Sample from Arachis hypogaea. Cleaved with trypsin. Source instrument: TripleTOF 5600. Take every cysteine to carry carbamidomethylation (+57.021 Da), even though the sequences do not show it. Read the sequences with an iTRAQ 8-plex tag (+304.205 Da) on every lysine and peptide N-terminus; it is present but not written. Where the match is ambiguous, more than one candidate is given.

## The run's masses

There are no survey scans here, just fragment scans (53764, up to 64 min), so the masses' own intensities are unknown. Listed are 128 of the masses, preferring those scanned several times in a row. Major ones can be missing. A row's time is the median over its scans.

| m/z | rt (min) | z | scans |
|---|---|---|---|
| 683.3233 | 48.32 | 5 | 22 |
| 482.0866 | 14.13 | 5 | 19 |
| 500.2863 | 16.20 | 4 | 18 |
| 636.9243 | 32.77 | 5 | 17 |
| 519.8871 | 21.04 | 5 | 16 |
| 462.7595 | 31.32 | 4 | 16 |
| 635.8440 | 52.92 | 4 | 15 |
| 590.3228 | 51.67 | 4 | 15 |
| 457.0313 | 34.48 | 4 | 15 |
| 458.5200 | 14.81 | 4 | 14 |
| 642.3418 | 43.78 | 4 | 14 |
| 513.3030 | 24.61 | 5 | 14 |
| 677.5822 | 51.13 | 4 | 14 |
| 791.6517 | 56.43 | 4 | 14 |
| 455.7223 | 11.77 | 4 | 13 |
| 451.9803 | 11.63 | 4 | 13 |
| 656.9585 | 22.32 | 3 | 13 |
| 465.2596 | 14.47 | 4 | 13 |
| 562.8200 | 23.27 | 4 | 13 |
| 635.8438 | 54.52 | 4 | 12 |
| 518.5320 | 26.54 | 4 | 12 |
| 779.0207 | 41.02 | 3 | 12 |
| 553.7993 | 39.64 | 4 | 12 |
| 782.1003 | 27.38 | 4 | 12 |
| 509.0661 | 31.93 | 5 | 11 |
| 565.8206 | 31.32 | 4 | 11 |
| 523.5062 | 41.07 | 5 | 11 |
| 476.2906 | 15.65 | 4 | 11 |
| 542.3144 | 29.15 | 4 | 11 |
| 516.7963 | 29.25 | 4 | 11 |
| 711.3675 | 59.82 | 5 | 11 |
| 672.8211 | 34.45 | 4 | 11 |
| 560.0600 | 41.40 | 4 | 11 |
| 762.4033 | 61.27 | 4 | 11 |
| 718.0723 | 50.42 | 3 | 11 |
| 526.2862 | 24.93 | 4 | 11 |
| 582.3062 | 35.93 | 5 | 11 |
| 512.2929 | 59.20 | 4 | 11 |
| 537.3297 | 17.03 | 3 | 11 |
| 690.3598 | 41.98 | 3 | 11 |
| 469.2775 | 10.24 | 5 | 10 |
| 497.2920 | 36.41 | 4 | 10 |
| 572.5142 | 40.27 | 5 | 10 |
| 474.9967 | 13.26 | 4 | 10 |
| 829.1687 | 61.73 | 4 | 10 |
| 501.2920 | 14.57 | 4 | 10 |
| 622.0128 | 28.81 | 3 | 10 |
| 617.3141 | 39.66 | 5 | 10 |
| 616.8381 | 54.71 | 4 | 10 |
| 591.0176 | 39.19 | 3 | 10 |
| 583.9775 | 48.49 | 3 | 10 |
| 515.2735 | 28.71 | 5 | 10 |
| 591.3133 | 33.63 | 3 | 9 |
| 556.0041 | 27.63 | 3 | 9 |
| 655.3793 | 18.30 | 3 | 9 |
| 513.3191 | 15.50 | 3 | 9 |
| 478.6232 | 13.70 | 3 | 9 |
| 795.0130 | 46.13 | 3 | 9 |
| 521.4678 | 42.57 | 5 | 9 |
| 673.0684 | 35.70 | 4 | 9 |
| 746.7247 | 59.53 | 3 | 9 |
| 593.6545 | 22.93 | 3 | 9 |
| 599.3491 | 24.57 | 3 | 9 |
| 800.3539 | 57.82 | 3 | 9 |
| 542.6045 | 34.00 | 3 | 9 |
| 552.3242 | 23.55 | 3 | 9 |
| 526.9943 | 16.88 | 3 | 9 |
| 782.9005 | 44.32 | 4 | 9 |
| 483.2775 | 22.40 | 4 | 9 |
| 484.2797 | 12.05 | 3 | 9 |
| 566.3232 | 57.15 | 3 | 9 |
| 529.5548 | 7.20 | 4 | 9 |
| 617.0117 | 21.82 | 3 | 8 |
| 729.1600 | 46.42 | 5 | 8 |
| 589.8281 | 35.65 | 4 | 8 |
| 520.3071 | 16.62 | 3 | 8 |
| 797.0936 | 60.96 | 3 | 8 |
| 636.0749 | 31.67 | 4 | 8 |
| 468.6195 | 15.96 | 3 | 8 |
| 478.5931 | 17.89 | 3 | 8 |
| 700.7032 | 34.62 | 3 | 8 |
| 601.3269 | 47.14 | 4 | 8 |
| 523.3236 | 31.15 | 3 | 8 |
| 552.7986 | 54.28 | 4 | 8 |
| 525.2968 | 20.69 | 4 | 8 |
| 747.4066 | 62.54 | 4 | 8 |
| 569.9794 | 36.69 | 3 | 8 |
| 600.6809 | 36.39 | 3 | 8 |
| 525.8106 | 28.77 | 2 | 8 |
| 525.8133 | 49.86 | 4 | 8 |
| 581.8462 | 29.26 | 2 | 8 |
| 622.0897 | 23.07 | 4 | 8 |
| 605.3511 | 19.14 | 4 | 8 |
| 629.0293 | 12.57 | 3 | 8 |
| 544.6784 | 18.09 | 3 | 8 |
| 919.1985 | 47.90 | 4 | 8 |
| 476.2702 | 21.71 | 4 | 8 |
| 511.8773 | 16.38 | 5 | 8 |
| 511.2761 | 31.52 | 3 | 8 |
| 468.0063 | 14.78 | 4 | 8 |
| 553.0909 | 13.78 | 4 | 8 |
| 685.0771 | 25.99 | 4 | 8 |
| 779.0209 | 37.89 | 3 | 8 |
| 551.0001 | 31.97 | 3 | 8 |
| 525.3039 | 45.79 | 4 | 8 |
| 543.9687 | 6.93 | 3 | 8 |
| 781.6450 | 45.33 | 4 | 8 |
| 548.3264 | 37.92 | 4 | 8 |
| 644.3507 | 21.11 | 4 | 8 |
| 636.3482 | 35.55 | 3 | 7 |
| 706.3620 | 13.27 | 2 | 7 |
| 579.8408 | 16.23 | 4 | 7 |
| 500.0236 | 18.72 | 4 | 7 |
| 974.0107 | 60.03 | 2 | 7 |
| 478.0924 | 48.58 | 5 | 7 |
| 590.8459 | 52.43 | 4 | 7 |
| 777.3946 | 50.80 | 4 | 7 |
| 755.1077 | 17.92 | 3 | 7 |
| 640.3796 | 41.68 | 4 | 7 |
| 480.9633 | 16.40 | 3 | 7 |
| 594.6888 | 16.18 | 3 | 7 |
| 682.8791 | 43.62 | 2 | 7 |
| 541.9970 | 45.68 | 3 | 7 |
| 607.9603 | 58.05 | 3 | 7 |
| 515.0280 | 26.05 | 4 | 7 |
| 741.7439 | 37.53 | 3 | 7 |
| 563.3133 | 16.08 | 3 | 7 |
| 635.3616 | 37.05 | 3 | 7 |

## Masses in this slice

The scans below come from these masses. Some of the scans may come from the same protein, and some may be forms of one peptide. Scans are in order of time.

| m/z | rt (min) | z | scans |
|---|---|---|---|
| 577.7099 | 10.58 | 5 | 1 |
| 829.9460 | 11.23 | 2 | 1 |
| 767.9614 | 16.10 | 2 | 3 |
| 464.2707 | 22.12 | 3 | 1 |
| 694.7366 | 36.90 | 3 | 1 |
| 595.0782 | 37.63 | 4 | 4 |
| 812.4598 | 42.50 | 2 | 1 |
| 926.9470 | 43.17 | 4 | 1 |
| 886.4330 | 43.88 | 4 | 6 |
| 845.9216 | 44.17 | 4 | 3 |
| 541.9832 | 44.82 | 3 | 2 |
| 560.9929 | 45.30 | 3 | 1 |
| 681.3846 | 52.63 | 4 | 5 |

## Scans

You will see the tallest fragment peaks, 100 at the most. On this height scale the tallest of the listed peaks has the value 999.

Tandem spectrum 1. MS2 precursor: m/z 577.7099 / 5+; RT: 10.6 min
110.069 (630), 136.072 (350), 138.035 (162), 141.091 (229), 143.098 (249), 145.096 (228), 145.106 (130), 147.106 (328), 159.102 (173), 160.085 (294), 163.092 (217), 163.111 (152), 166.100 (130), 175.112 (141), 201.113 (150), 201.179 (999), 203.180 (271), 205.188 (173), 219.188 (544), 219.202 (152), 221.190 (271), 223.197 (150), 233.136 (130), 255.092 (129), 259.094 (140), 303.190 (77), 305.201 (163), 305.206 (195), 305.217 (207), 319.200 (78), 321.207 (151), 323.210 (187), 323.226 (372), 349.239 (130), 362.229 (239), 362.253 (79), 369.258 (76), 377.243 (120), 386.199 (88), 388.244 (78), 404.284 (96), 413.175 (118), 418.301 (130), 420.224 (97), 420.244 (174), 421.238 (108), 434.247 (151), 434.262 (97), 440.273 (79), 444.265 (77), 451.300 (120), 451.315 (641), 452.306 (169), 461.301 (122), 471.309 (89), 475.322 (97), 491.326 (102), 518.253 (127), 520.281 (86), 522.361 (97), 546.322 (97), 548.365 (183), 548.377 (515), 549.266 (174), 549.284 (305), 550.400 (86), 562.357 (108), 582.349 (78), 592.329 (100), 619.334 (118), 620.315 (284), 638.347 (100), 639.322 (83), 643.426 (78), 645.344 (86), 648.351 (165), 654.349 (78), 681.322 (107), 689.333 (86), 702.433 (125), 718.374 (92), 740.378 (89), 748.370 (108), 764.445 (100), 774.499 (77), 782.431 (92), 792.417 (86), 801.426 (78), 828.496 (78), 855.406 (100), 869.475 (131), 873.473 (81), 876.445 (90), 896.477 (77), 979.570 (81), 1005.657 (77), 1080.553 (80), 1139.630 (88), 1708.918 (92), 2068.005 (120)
Proposed peptides:
  EDAQQEEAAKEDDVVAPK (90%)
Fragment matches: {"cleaved tag": 305.22, "b1": 434.26, "y1": 451.32, "y2": 548.38, "b2": 549.28, "a3": 592.33, "b3": 620.32, "b4": 748.37, "b5": 876.45, "b10": 1708.92, "b13": 2068.01}

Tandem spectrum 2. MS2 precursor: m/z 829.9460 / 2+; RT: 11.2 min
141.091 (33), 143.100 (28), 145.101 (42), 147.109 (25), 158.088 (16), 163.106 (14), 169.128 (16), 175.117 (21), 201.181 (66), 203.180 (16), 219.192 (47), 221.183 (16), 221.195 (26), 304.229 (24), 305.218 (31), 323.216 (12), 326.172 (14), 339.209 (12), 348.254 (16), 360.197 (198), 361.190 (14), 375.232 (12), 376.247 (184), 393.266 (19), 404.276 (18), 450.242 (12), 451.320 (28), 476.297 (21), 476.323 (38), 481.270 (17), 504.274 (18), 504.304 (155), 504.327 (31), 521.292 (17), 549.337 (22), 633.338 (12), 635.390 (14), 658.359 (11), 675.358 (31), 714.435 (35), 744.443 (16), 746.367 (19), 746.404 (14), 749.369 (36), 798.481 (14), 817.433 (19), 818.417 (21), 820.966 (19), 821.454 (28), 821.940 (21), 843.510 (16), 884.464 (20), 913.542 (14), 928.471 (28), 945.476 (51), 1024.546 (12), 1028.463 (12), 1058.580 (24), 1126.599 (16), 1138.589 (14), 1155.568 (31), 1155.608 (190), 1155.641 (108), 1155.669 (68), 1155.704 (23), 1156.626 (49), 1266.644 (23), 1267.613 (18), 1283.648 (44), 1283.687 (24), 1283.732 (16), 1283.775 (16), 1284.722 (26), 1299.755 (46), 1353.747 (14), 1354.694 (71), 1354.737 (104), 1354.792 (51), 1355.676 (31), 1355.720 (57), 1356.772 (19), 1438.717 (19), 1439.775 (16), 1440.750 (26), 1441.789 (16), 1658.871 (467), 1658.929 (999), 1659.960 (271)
Proposed peptides:
  AQPLQAASLDGGAR (99%)
Fragment matches: {"y1": 175.12, "a1": 348.25, "y4": 360.20, "b1": 376.25, "b2": 504.30, "y13-H2O^2": 633.34, "b4": 714.44, "y8": 746.37, "p-H2O^2": 820.97, "p-NH3^2": 821.45, "b6": 913.54, "y10": 945.48, "y11": 1058.58, "y12-NH3": 1138.59, "y12": 1155.61, "y13-NH3": 1266.64, "y13": 1283.69}

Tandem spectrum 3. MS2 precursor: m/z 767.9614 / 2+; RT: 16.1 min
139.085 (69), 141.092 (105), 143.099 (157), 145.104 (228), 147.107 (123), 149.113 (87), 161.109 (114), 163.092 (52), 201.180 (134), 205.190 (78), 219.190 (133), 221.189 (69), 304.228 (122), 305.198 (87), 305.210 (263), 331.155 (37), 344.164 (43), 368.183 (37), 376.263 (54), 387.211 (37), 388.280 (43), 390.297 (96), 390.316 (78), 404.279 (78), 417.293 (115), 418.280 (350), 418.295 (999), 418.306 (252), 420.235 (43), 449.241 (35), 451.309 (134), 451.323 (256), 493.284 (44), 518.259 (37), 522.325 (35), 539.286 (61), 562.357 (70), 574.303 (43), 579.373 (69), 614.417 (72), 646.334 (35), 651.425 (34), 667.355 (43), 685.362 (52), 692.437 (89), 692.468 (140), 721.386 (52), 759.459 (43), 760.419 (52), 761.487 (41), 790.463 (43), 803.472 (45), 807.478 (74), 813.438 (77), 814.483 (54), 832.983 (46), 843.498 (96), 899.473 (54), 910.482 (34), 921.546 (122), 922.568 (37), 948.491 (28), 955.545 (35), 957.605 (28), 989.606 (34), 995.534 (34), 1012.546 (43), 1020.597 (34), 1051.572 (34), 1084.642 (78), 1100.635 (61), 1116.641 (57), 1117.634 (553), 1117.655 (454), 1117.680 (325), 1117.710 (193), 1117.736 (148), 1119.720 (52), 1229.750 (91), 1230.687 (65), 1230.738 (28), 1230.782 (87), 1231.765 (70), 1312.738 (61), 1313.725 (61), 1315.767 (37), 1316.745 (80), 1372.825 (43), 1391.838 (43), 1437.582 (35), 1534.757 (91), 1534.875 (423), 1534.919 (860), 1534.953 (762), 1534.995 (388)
Proposed peptides:
  IPVGGN(+0.98)LQK (98%)
Fragment matches: {"a1": 390.30, "b1": 418.30, "y1": 451.32, "int(PVGGN(+0.98)L)": 539.29, "y2-NH3": 562.36, "y2": 579.37, "b3": 614.42, "y3": 692.47, "p-NH3^2": 759.46, "y4-NH3": 790.46, "y4": 807.48, "b6": 843.50, "y6": 921.55, "y7": 1020.60, "b8": 1084.64, "y8-NH3": 1100.64, "y8": 1117.66, "p": 1534.95}

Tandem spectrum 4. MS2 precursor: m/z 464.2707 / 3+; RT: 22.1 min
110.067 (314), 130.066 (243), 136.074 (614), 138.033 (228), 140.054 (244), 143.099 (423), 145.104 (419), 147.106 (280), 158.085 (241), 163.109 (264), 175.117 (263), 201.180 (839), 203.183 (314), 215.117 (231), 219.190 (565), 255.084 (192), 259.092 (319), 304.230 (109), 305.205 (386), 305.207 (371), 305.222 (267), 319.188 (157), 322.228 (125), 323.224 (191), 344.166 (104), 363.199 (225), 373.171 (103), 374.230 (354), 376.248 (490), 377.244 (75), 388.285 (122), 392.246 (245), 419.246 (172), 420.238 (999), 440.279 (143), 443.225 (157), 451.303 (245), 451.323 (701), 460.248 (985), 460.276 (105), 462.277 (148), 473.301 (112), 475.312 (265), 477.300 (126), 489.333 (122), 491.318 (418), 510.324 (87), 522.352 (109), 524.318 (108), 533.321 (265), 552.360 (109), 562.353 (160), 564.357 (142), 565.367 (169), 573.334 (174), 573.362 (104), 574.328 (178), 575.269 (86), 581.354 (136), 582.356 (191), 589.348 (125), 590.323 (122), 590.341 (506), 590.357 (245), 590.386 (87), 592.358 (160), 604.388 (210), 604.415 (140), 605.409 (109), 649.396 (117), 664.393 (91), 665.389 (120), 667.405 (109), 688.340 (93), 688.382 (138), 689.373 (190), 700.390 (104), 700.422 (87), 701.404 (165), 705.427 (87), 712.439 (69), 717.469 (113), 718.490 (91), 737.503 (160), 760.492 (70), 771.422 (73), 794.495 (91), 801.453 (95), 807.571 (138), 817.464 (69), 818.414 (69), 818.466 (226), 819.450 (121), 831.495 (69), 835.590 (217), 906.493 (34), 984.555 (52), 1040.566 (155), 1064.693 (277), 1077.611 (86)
Proposed peptides:
  DLGIDIPSTR (99%)
Fragment matches: {"y1": 175.12, "y3": 363.20, "a1": 392.25, "b1": 420.24, "y4-NH3": 443.23, "y4": 460.25, "b2": 533.32, "a3": 562.35, "y5": 573.33, "b3": 590.34, "y7": 801.45, "b5": 818.47}

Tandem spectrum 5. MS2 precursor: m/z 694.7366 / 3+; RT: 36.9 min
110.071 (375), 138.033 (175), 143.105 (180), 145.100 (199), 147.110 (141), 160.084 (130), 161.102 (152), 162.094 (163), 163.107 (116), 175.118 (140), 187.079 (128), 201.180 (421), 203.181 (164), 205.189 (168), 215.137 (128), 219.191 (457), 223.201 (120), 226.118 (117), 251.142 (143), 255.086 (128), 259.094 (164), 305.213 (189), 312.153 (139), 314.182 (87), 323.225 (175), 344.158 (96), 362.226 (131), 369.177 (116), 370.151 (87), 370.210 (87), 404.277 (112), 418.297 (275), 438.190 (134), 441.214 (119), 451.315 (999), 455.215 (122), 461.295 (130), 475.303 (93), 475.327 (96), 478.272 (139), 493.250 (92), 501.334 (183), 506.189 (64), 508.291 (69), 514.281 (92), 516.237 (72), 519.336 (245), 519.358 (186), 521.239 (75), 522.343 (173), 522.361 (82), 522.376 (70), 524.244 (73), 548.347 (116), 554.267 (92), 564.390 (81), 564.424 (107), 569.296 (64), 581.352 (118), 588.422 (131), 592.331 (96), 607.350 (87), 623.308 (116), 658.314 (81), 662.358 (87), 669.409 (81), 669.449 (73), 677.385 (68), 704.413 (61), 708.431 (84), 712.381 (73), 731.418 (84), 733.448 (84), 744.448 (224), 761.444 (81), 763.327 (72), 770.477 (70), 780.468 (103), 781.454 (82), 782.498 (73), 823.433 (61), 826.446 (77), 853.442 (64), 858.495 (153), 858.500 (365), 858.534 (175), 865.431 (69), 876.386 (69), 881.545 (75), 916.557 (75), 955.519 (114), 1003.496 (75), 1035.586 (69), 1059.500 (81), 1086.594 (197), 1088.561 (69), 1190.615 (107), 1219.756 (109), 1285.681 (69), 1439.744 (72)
Proposed peptides:
  ITPQNPMIITFAK (99%)
Fragment matches: {"cleaved tag": 305.21, "b1": 418.30, "y1": 451.32, "b2-H2O": 501.33, "b2": 519.34, "y2": 522.36, "b4": 744.45, "y4": 770.48, "b5": 858.50, "b7": 1086.59}

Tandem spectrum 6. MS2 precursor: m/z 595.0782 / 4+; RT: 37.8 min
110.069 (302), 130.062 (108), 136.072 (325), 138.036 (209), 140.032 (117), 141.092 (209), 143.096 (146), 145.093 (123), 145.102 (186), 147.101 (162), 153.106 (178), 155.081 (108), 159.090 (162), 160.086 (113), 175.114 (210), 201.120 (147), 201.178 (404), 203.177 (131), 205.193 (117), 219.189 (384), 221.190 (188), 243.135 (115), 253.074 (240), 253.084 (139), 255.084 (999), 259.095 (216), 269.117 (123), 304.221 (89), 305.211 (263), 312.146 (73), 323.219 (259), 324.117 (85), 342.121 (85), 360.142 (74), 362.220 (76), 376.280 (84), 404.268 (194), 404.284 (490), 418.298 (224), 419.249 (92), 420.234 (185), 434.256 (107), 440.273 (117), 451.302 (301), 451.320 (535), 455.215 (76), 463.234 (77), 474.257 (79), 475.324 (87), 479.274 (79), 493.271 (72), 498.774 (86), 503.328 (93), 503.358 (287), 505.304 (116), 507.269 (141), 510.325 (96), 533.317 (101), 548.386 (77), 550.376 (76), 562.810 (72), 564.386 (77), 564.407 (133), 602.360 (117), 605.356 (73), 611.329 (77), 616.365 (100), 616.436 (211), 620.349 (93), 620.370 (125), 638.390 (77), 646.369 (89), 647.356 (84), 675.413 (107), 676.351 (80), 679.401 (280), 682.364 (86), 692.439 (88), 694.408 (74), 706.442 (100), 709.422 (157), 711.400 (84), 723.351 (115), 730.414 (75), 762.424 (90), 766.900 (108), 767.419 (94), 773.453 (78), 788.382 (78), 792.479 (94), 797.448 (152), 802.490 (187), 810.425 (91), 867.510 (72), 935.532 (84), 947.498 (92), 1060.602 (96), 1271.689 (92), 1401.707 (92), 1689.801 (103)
Proposed peptides:
  VVIADIQDDLGHSVCK (90%)
Fragment matches: {"imm H": 110.07, "a1": 376.28, "b1": 404.28, "y1": 451.32, "b2": 503.36, "b3": 616.44, "y10-NH3^2": 723.35, "y4": 797.45, "b5": 802.49}

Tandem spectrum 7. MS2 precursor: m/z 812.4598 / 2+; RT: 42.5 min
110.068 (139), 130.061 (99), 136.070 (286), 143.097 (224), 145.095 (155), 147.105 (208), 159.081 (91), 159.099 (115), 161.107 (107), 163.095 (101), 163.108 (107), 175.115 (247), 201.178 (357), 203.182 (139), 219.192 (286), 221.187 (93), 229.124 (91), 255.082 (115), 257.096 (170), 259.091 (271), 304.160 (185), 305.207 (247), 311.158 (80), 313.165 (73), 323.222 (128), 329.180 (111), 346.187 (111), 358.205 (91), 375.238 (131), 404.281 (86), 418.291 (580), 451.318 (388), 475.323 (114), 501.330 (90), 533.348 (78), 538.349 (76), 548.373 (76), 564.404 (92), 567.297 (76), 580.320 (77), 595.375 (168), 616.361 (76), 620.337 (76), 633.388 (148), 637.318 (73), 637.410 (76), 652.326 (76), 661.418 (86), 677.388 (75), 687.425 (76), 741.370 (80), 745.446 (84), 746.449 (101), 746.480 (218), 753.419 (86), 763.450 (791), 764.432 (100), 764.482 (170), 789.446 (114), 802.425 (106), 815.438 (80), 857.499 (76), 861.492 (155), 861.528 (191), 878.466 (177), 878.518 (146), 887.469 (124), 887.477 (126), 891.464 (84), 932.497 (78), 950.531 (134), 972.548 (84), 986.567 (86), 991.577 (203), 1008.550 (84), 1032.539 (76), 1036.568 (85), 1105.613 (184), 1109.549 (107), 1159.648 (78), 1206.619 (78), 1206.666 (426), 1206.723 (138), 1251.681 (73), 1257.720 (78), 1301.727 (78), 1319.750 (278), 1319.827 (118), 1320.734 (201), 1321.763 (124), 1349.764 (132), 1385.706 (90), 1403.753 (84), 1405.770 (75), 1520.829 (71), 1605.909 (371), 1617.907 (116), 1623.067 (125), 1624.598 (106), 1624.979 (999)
Proposed peptides:
  LTNLN(+0.98)FLQISR (98%)
Fragment matches: {"y3-NH3": 358.21, "y3": 375.24, "b1": 418.29, "b2-H2O": 501.33, "b3-NH3": 616.36, "b3": 633.39, "y6-H2O": 745.45, "b4": 746.48, "y6": 763.45, "b5": 861.49, "y7": 878.47, "b6": 1008.55, "y9": 1105.61, "y10": 1206.67}

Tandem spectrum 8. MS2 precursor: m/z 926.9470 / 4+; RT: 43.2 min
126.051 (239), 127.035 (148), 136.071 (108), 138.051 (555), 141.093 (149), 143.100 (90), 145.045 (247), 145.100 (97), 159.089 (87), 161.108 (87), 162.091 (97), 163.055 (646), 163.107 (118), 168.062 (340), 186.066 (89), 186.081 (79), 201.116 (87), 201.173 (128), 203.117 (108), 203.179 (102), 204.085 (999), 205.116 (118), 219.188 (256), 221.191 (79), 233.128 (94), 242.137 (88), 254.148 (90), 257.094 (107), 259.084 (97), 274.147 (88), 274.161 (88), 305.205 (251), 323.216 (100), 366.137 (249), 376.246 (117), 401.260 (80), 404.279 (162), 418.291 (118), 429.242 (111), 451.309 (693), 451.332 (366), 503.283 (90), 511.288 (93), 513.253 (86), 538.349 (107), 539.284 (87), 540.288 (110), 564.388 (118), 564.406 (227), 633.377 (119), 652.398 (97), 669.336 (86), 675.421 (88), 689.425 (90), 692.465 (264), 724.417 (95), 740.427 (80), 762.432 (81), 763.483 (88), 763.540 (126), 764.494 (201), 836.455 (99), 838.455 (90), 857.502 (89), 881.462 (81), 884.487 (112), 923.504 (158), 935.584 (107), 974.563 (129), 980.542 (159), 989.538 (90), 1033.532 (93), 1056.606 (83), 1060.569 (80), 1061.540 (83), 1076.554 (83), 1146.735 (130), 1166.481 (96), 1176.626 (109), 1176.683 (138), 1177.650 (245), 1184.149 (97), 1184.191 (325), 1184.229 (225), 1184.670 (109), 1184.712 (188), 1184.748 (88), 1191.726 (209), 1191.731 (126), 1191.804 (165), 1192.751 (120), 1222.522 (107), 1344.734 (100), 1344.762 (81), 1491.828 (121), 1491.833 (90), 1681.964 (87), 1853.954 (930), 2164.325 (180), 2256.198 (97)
Proposed peptides:
  TNISGPVPAFLAQLK carrying about 1540 Da of N-glycan of unsettled composition (90%)
Fragment matches: {"ox HexNAc": 204.09, "int(GPV)": 254.15, "ox HexHexNAc": 366.14, "y1": 451.31, "b2-NH3": 503.28, "y2": 564.41, "b3": 633.38, "y3-NH3": 675.42, "y3": 692.47, "Y2^3": 857.50, "Y1^2": 1184.19, "y8": 1191.73, "Y0": 2164.33}

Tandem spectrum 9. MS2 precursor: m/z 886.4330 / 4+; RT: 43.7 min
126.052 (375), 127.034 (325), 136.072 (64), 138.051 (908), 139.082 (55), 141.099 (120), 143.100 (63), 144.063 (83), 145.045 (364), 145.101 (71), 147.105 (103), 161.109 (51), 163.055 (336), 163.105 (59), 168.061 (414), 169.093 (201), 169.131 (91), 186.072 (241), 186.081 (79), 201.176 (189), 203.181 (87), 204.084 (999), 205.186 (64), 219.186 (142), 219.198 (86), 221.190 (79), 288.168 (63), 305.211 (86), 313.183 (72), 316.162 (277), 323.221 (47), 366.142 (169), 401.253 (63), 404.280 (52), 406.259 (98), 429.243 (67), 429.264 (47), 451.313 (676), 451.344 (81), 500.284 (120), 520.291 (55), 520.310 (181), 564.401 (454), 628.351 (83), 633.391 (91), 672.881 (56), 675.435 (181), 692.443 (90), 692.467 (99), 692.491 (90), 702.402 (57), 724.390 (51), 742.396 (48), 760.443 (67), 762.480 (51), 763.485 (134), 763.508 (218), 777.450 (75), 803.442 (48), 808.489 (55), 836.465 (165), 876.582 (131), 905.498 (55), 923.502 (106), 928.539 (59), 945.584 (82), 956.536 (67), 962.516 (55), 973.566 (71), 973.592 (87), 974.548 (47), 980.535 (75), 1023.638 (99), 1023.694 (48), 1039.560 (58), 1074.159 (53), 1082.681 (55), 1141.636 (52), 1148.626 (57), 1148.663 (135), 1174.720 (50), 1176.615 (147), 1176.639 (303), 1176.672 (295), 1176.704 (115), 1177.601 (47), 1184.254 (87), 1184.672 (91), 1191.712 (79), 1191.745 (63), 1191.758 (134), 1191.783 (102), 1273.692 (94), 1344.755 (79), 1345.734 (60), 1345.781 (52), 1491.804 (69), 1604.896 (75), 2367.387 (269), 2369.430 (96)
Proposed peptides:
  TNISGPVPAFLAQLK carrying about 1378 Da of N-glycan of unsettled composition (90%)
Fragment matches: {"ox HexNAc fragment": 144.06, "ox HexNAc": 204.08, "cleaved tag": 305.21, "ox HexHexNAc": 366.14, "b1": 406.26, "y1": 451.31, "b2": 520.31, "y2": 564.40, "int(PAFLAQ)": 628.35, "b3": 633.39, "y3-NH3": 675.44, "y3": 692.47, "b4-H2O": 702.40, "Y4^4": 724.39, "y4": 763.51, "b5": 777.45, "y5": 876.58, "b7-NH3": 956.54, "b7": 973.57, "y6": 1023.64, "b9": 1141.64, "y8-NH3": 1174.72, "y8": 1191.75, "Y1": 2367.39}

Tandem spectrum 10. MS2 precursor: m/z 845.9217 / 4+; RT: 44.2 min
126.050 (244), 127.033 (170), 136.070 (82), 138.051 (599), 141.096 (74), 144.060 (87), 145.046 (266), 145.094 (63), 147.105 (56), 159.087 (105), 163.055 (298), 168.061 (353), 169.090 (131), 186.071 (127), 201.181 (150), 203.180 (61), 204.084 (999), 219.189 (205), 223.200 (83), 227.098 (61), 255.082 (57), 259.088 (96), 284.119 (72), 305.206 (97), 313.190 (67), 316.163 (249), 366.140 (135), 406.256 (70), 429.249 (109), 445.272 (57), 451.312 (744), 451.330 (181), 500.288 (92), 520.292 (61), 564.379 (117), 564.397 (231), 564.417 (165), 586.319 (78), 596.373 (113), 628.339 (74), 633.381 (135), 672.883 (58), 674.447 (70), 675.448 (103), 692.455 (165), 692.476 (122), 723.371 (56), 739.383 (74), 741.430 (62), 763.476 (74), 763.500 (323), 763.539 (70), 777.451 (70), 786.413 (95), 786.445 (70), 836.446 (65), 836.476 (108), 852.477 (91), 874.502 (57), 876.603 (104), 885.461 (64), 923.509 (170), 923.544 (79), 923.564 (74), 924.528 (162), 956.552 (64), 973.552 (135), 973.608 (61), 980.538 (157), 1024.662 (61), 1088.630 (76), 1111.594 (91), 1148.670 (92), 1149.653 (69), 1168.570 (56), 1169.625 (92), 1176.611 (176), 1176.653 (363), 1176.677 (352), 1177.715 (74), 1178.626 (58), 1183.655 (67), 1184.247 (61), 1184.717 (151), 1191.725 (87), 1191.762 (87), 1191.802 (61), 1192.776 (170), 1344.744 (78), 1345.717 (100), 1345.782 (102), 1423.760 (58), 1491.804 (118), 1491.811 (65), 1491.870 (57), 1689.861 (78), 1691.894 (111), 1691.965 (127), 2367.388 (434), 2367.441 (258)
Proposed peptides: unassigned

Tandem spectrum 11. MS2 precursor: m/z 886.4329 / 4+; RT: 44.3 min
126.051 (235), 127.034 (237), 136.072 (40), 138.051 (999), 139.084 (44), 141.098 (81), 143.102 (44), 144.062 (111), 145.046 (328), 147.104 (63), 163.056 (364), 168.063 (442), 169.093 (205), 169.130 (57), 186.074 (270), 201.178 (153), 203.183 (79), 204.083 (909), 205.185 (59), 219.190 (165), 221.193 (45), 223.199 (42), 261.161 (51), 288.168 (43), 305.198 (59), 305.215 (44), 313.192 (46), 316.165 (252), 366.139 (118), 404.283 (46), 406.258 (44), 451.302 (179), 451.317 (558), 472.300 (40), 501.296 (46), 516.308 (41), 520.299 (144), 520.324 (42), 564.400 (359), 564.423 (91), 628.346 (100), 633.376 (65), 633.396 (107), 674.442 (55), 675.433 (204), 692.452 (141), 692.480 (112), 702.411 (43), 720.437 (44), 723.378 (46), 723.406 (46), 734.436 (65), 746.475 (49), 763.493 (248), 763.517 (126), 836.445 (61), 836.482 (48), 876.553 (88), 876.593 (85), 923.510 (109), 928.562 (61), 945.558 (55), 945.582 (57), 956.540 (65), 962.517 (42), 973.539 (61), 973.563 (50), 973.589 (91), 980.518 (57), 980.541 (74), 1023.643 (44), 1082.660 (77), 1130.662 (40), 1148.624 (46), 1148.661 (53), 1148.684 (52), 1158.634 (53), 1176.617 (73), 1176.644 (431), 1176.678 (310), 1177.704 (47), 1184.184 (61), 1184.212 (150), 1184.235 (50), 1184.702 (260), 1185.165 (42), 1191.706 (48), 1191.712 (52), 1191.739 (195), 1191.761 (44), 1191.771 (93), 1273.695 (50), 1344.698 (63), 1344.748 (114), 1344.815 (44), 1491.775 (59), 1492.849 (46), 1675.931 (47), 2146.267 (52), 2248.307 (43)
Proposed peptides:
  TNISGPVPAFLAQLK carrying about 1378 Da of N-glycan of unsettled composition (90%)
Fragment matches: {"ox HexNAc-2H2O": 168.06, "ox HexNAc-H2O": 186.07, "ox HexNAc": 204.08, "int(PAF)": 316.17, "ox HexHexNAc": 366.14, "b1": 406.26, "y1": 451.32, "b2": 520.30, "y2": 564.40, "int(PAFLAQ)": 628.35, "b3": 633.40, "y3-NH3": 675.43, "y3": 692.45, "b4-H2O": 702.41, "y4-NH3": 746.48, "y4": 763.49, "y5": 876.59, "a7": 945.56, "b7-NH3": 956.54, "b7": 973.56, "y6": 1023.64, "Y0^2": 1082.66, "Y1^2": 1184.18, "y8": 1191.74}

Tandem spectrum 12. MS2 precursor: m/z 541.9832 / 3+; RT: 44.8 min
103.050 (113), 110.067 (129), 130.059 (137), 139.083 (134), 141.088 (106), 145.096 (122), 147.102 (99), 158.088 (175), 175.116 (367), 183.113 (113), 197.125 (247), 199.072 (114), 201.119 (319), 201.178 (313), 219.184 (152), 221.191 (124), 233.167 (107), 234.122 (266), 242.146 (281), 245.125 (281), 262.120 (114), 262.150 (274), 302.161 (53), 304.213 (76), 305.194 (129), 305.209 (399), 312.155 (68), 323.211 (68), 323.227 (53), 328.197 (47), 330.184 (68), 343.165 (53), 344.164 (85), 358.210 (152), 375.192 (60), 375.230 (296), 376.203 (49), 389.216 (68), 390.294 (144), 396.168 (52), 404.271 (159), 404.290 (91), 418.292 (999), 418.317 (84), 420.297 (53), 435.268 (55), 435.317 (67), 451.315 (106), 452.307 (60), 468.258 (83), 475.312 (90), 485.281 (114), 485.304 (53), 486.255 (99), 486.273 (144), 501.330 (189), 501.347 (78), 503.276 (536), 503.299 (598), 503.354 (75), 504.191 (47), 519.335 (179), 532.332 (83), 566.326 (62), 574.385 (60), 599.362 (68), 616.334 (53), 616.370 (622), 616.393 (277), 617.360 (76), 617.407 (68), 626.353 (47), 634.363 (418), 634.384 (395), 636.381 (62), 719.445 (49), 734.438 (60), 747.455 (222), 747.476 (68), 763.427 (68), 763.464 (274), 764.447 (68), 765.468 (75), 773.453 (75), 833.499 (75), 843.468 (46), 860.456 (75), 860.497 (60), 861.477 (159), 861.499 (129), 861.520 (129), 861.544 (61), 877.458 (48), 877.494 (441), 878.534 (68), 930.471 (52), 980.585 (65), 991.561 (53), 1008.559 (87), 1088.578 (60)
The same neutral mass as scan 7, in a different charge state, but 2 min later. A modification may sit on another residue here, which would move the fragments between the two sites. The peaks in common include that scan's b1, b5, b6 and y3.
Proposed peptides:
  LTN(+0.98)LNFLQISR (99%)
Fragment matches: {"y1-NH3": 158.09, "y1": 175.12, "y2-NH3": 245.13, "y2": 262.15, "cleaved tag": 305.21, "y3-NH3": 358.21, "y3": 375.23, "int(FLQ)": 389.22, "a1": 390.29, "b1": 418.29, "y4-H2O": 485.28, "y4-NH3": 486.27, "b2-H2O": 501.33, "y4": 503.30, "b2": 519.34, "y5-NH3": 599.36, "y5": 616.37, "b3": 634.36, "b4": 747.46, "y6": 763.43, "a5": 833.50, "b5-H2O": 843.47, "y7-NH3": 860.46, "b5": 861.50, "y7": 877.49, "b6": 1008.56, "y9-NH3": 1088.58}

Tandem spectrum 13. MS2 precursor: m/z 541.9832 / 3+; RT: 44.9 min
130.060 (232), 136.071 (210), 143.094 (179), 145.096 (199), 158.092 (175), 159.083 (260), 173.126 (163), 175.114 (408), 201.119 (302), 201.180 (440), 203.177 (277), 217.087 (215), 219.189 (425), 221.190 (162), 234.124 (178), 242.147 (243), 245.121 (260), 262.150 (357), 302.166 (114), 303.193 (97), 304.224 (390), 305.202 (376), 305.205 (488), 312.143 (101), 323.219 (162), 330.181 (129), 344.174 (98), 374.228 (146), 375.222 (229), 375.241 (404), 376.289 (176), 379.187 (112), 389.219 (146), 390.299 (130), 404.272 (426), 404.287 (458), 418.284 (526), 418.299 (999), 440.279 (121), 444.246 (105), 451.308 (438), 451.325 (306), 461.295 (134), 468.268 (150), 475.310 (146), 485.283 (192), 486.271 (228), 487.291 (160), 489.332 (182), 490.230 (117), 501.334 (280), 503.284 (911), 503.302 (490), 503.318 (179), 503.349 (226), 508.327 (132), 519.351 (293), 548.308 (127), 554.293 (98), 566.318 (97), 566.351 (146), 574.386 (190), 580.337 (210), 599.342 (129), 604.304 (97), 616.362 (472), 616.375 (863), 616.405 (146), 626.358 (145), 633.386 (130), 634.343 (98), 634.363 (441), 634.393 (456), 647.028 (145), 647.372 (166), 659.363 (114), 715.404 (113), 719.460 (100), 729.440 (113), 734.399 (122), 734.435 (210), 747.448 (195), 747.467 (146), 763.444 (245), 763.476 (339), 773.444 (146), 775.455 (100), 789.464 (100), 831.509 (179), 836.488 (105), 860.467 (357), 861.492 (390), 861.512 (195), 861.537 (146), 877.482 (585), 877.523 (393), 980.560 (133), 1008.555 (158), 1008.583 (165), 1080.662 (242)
Same precursor as scan 12 and at about the same time. Shared peaks include scan 12's b4, b5, b6, y2, y4, y5, y6 and y7.
Proposed peptides:
  LTN(+0.98)LNFLQISR (98%)
Fragment matches: {"y1-NH3": 158.09, "y2-NH3": 245.12, "y2": 262.15, "y3": 375.24, "int(FLQ)": 389.22, "a1": 390.30, "b1": 418.30, "y4-H2O": 485.28, "y4-NH3": 486.27, "int(N(+0.98)LNF)": 490.23, "b2-H2O": 501.33, "y4": 503.30, "b2": 519.35, "y5-NH3": 599.34, "b3-H2O": 616.36, "y5": 616.38, "b3": 634.36, "a4": 719.46, "b4-H2O": 729.44, "b4": 747.45, "y6": 763.44, "y7-NH3": 860.47, "b5": 861.49, "y7": 877.48, "b6": 1008.56}

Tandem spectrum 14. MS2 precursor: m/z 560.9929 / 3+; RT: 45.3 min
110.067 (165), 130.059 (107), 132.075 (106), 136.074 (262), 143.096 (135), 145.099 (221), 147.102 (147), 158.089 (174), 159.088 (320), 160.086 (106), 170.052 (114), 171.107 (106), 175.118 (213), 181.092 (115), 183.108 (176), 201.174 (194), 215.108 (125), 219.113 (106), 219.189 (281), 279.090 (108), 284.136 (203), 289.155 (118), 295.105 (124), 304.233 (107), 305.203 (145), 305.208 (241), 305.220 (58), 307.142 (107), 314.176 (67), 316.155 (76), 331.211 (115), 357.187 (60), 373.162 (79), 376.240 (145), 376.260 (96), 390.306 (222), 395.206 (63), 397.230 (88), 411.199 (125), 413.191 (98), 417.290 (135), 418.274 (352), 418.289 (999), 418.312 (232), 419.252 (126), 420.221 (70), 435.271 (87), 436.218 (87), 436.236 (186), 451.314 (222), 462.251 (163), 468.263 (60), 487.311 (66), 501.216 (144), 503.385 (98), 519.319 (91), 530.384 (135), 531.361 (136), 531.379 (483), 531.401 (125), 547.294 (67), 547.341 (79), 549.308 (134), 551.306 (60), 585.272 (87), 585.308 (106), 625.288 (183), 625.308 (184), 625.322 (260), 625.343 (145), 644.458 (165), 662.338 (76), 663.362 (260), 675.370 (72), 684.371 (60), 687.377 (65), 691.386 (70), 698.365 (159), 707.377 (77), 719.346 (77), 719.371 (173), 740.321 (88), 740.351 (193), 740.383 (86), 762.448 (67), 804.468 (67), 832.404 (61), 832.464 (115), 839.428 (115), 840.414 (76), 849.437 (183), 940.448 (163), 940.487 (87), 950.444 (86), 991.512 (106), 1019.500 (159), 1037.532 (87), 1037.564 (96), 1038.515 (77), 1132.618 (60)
Proposed peptides:
  IILPTVDYMVGR (99%)
Fragment matches: {"imm Y": 136.07, "y1-NH3": 158.09, "y1": 175.12, "y3-NH3": 314.18, "y3": 331.21, "a1": 390.31, "y7-H2O^2": 411.20, "b1": 418.29, "y4": 462.25, "a2": 503.39, "b2": 531.38, "y5": 625.31, "b3": 644.46, "y6": 740.35, "y8": 940.45, "y9-H2O": 1019.50}

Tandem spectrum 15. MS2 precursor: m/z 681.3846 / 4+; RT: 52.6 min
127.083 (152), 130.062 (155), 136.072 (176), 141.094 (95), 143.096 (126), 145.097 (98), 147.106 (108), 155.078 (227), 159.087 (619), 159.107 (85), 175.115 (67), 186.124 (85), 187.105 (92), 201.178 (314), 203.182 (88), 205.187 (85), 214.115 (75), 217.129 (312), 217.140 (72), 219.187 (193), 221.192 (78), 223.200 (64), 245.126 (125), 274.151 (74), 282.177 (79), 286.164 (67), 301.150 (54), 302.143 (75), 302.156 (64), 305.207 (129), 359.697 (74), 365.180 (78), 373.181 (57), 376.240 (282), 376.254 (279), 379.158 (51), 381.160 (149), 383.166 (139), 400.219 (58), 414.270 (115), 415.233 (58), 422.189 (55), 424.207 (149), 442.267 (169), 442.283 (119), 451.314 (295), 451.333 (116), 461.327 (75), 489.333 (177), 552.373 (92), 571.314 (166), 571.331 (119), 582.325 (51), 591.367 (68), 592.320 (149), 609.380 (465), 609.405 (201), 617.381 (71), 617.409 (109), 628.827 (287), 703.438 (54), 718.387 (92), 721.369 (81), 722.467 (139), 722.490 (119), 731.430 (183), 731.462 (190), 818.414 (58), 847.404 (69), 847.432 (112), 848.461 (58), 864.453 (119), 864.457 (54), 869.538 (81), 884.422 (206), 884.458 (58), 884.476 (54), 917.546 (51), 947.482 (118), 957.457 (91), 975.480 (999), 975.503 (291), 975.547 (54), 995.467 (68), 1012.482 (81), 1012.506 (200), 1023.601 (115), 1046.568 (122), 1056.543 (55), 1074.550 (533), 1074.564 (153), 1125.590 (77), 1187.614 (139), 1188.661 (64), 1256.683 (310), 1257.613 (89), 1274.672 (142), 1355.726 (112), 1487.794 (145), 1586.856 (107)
Proposed peptides:
  HEFEQVLSVNVIGPFLGTK (99%)
Fragment matches: {"b2^2": 286.16, "int(SVN)": 301.15, "b3^2": 359.70, "int(SVNV)": 400.22, "a1": 414.27, "int(IGPF)": 415.23, "b1": 442.27, "y1": 451.31, "y2": 552.37, "b2": 571.31, "y3-H2O": 591.37, "y3": 609.38, "b8-H2O^2": 628.83, "b3": 718.39, "y4": 722.47, "b4": 847.43, "y5": 869.54, "a5": 947.48, "b5-H2O": 957.46, "b5": 975.48, "y7": 1023.60, "b6-H2O": 1056.54, "b6": 1074.55, "b7": 1187.61, "b8": 1274.67, "b9-H2O": 1355.73, "b10": 1487.79, "b11": 1586.86}

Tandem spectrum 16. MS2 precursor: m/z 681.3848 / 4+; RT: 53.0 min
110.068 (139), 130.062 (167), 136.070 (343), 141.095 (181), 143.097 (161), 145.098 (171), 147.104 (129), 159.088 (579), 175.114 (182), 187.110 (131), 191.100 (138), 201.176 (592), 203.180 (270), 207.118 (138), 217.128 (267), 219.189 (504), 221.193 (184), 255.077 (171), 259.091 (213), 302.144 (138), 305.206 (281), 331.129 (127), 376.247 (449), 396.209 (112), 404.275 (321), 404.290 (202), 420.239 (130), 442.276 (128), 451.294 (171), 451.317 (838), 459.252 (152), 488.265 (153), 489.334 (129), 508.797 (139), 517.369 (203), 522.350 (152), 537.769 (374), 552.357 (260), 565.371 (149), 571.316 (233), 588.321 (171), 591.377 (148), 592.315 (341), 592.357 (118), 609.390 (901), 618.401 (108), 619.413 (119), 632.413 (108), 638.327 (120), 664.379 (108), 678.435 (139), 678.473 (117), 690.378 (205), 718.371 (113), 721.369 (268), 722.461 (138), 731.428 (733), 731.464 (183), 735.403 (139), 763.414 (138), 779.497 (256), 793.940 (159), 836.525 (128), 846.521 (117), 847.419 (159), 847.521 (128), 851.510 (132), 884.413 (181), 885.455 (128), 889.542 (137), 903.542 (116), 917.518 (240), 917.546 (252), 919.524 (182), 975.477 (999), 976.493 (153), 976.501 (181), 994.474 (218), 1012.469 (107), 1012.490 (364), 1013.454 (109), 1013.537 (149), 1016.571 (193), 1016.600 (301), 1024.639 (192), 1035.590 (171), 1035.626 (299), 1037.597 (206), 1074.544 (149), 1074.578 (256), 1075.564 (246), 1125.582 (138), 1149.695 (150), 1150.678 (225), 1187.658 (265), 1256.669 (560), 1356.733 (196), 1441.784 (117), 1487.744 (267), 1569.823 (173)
The same precursor as scan 15 and at about the same time. The peaks in common include scan 15's b2, b3, b4, b5, b6, y1, y3 and y4.
Proposed peptides:
  HEFEQVLSVNVIGPFLGTK (99%)
Fragment matches: {"imm H": 110.07, "b1": 442.28, "y1": 451.32, "b6^2": 537.77, "y2": 552.36, "b2": 571.32, "y3-H2O": 591.38, "y3-NH3": 592.36, "y3": 609.39, "a3": 690.38, "b3": 718.37, "y4": 722.46, "b10-H2O^2": 735.40, "b11^2": 793.94, "b4": 847.42, "y5-H2O": 851.51, "b5": 975.48, "b6": 1074.54, "b7": 1187.66, "b8-H2O": 1256.67, "b9-NH3": 1356.73, "b10": 1487.74, "b11-NH3": 1569.82}

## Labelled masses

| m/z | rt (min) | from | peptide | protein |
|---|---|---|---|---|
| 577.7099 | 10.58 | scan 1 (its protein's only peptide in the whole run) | EDAQQEEAAKEDDVVAPK | Protein DCL (A0A445ADU2) (rests on one peptide) |
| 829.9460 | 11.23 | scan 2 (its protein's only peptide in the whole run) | AQPLQAASLDGGAR | EF-hand domain-containing protein (A0A445D5W4) (rests on one peptide) |
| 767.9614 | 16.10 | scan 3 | IPVGGN(+0.98)LQK | Leucine-rich repeat-containing N-terminal plant-type domain-containing protein (A0A445CLA4) |
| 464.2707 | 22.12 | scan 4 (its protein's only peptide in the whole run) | DLGIDIPSTR | mitogen-activated protein kinase kinase (A0A444YZ21) (rests on one peptide) |
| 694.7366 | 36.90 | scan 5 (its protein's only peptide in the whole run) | ITPQNPMIITFAK | RRM domain-containing protein (A0A444YBE4) (rests on one peptide) |
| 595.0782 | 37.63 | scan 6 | VVIADIQDDLGHSVCK | Secoisolariciresinol dehydrogenase (A0A445BZQ3) |
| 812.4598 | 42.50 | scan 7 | LTNLN(+0.98)FLQISR | Leucine-rich repeat-containing N-terminal plant-type domain-containing protein (A0A445CLA4) |
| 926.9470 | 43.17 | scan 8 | TNISGPVPAFLAQLK, glycosylated (about 1540 Da of glycan, composition uncertain) | Leucine-rich repeat-containing N-terminal plant-type domain-containing protein (A0A445CLA4) |
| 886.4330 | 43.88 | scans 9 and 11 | TNISGPVPAFLAQLK, glycosylated (about 1378 Da of glycan, composition uncertain) | Leucine-rich repeat-containing N-terminal plant-type domain-containing protein (A0A445CLA4) |
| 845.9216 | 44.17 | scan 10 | unknown | - |
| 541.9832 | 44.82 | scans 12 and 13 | LTN(+0.98)LNFLQISR | Leucine-rich repeat-containing N-terminal plant-type domain-containing protein (A0A445CLA4) |
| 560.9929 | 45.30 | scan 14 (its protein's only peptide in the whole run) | IILPTVDYMVGR | BRCT domain-containing protein (A0A444X9A2) (rests on one peptide) |
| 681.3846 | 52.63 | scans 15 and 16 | HEFEQVLSVNVIGPFLGTK | Secoisolariciresinol dehydrogenase (A0A445BZQ3) |

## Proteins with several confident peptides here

- Scans 3, 7, 8, 9, 11, 12 and 13: 3 peptides of Leucine-rich repeat-containing N-terminal plant-type domain-containing protein (Ahy_A06g026677, A0A445CLA4). These scans cover residues 122-147 and 305-313 of its 335 residues.
- Scans 6, 15 and 16: 2 peptides of Secoisolariciresinol dehydrogenase (Ahy_A08g040601, A0A445BZQ3). These scans cover residues 43-58 and 114-132 of its 271 residues.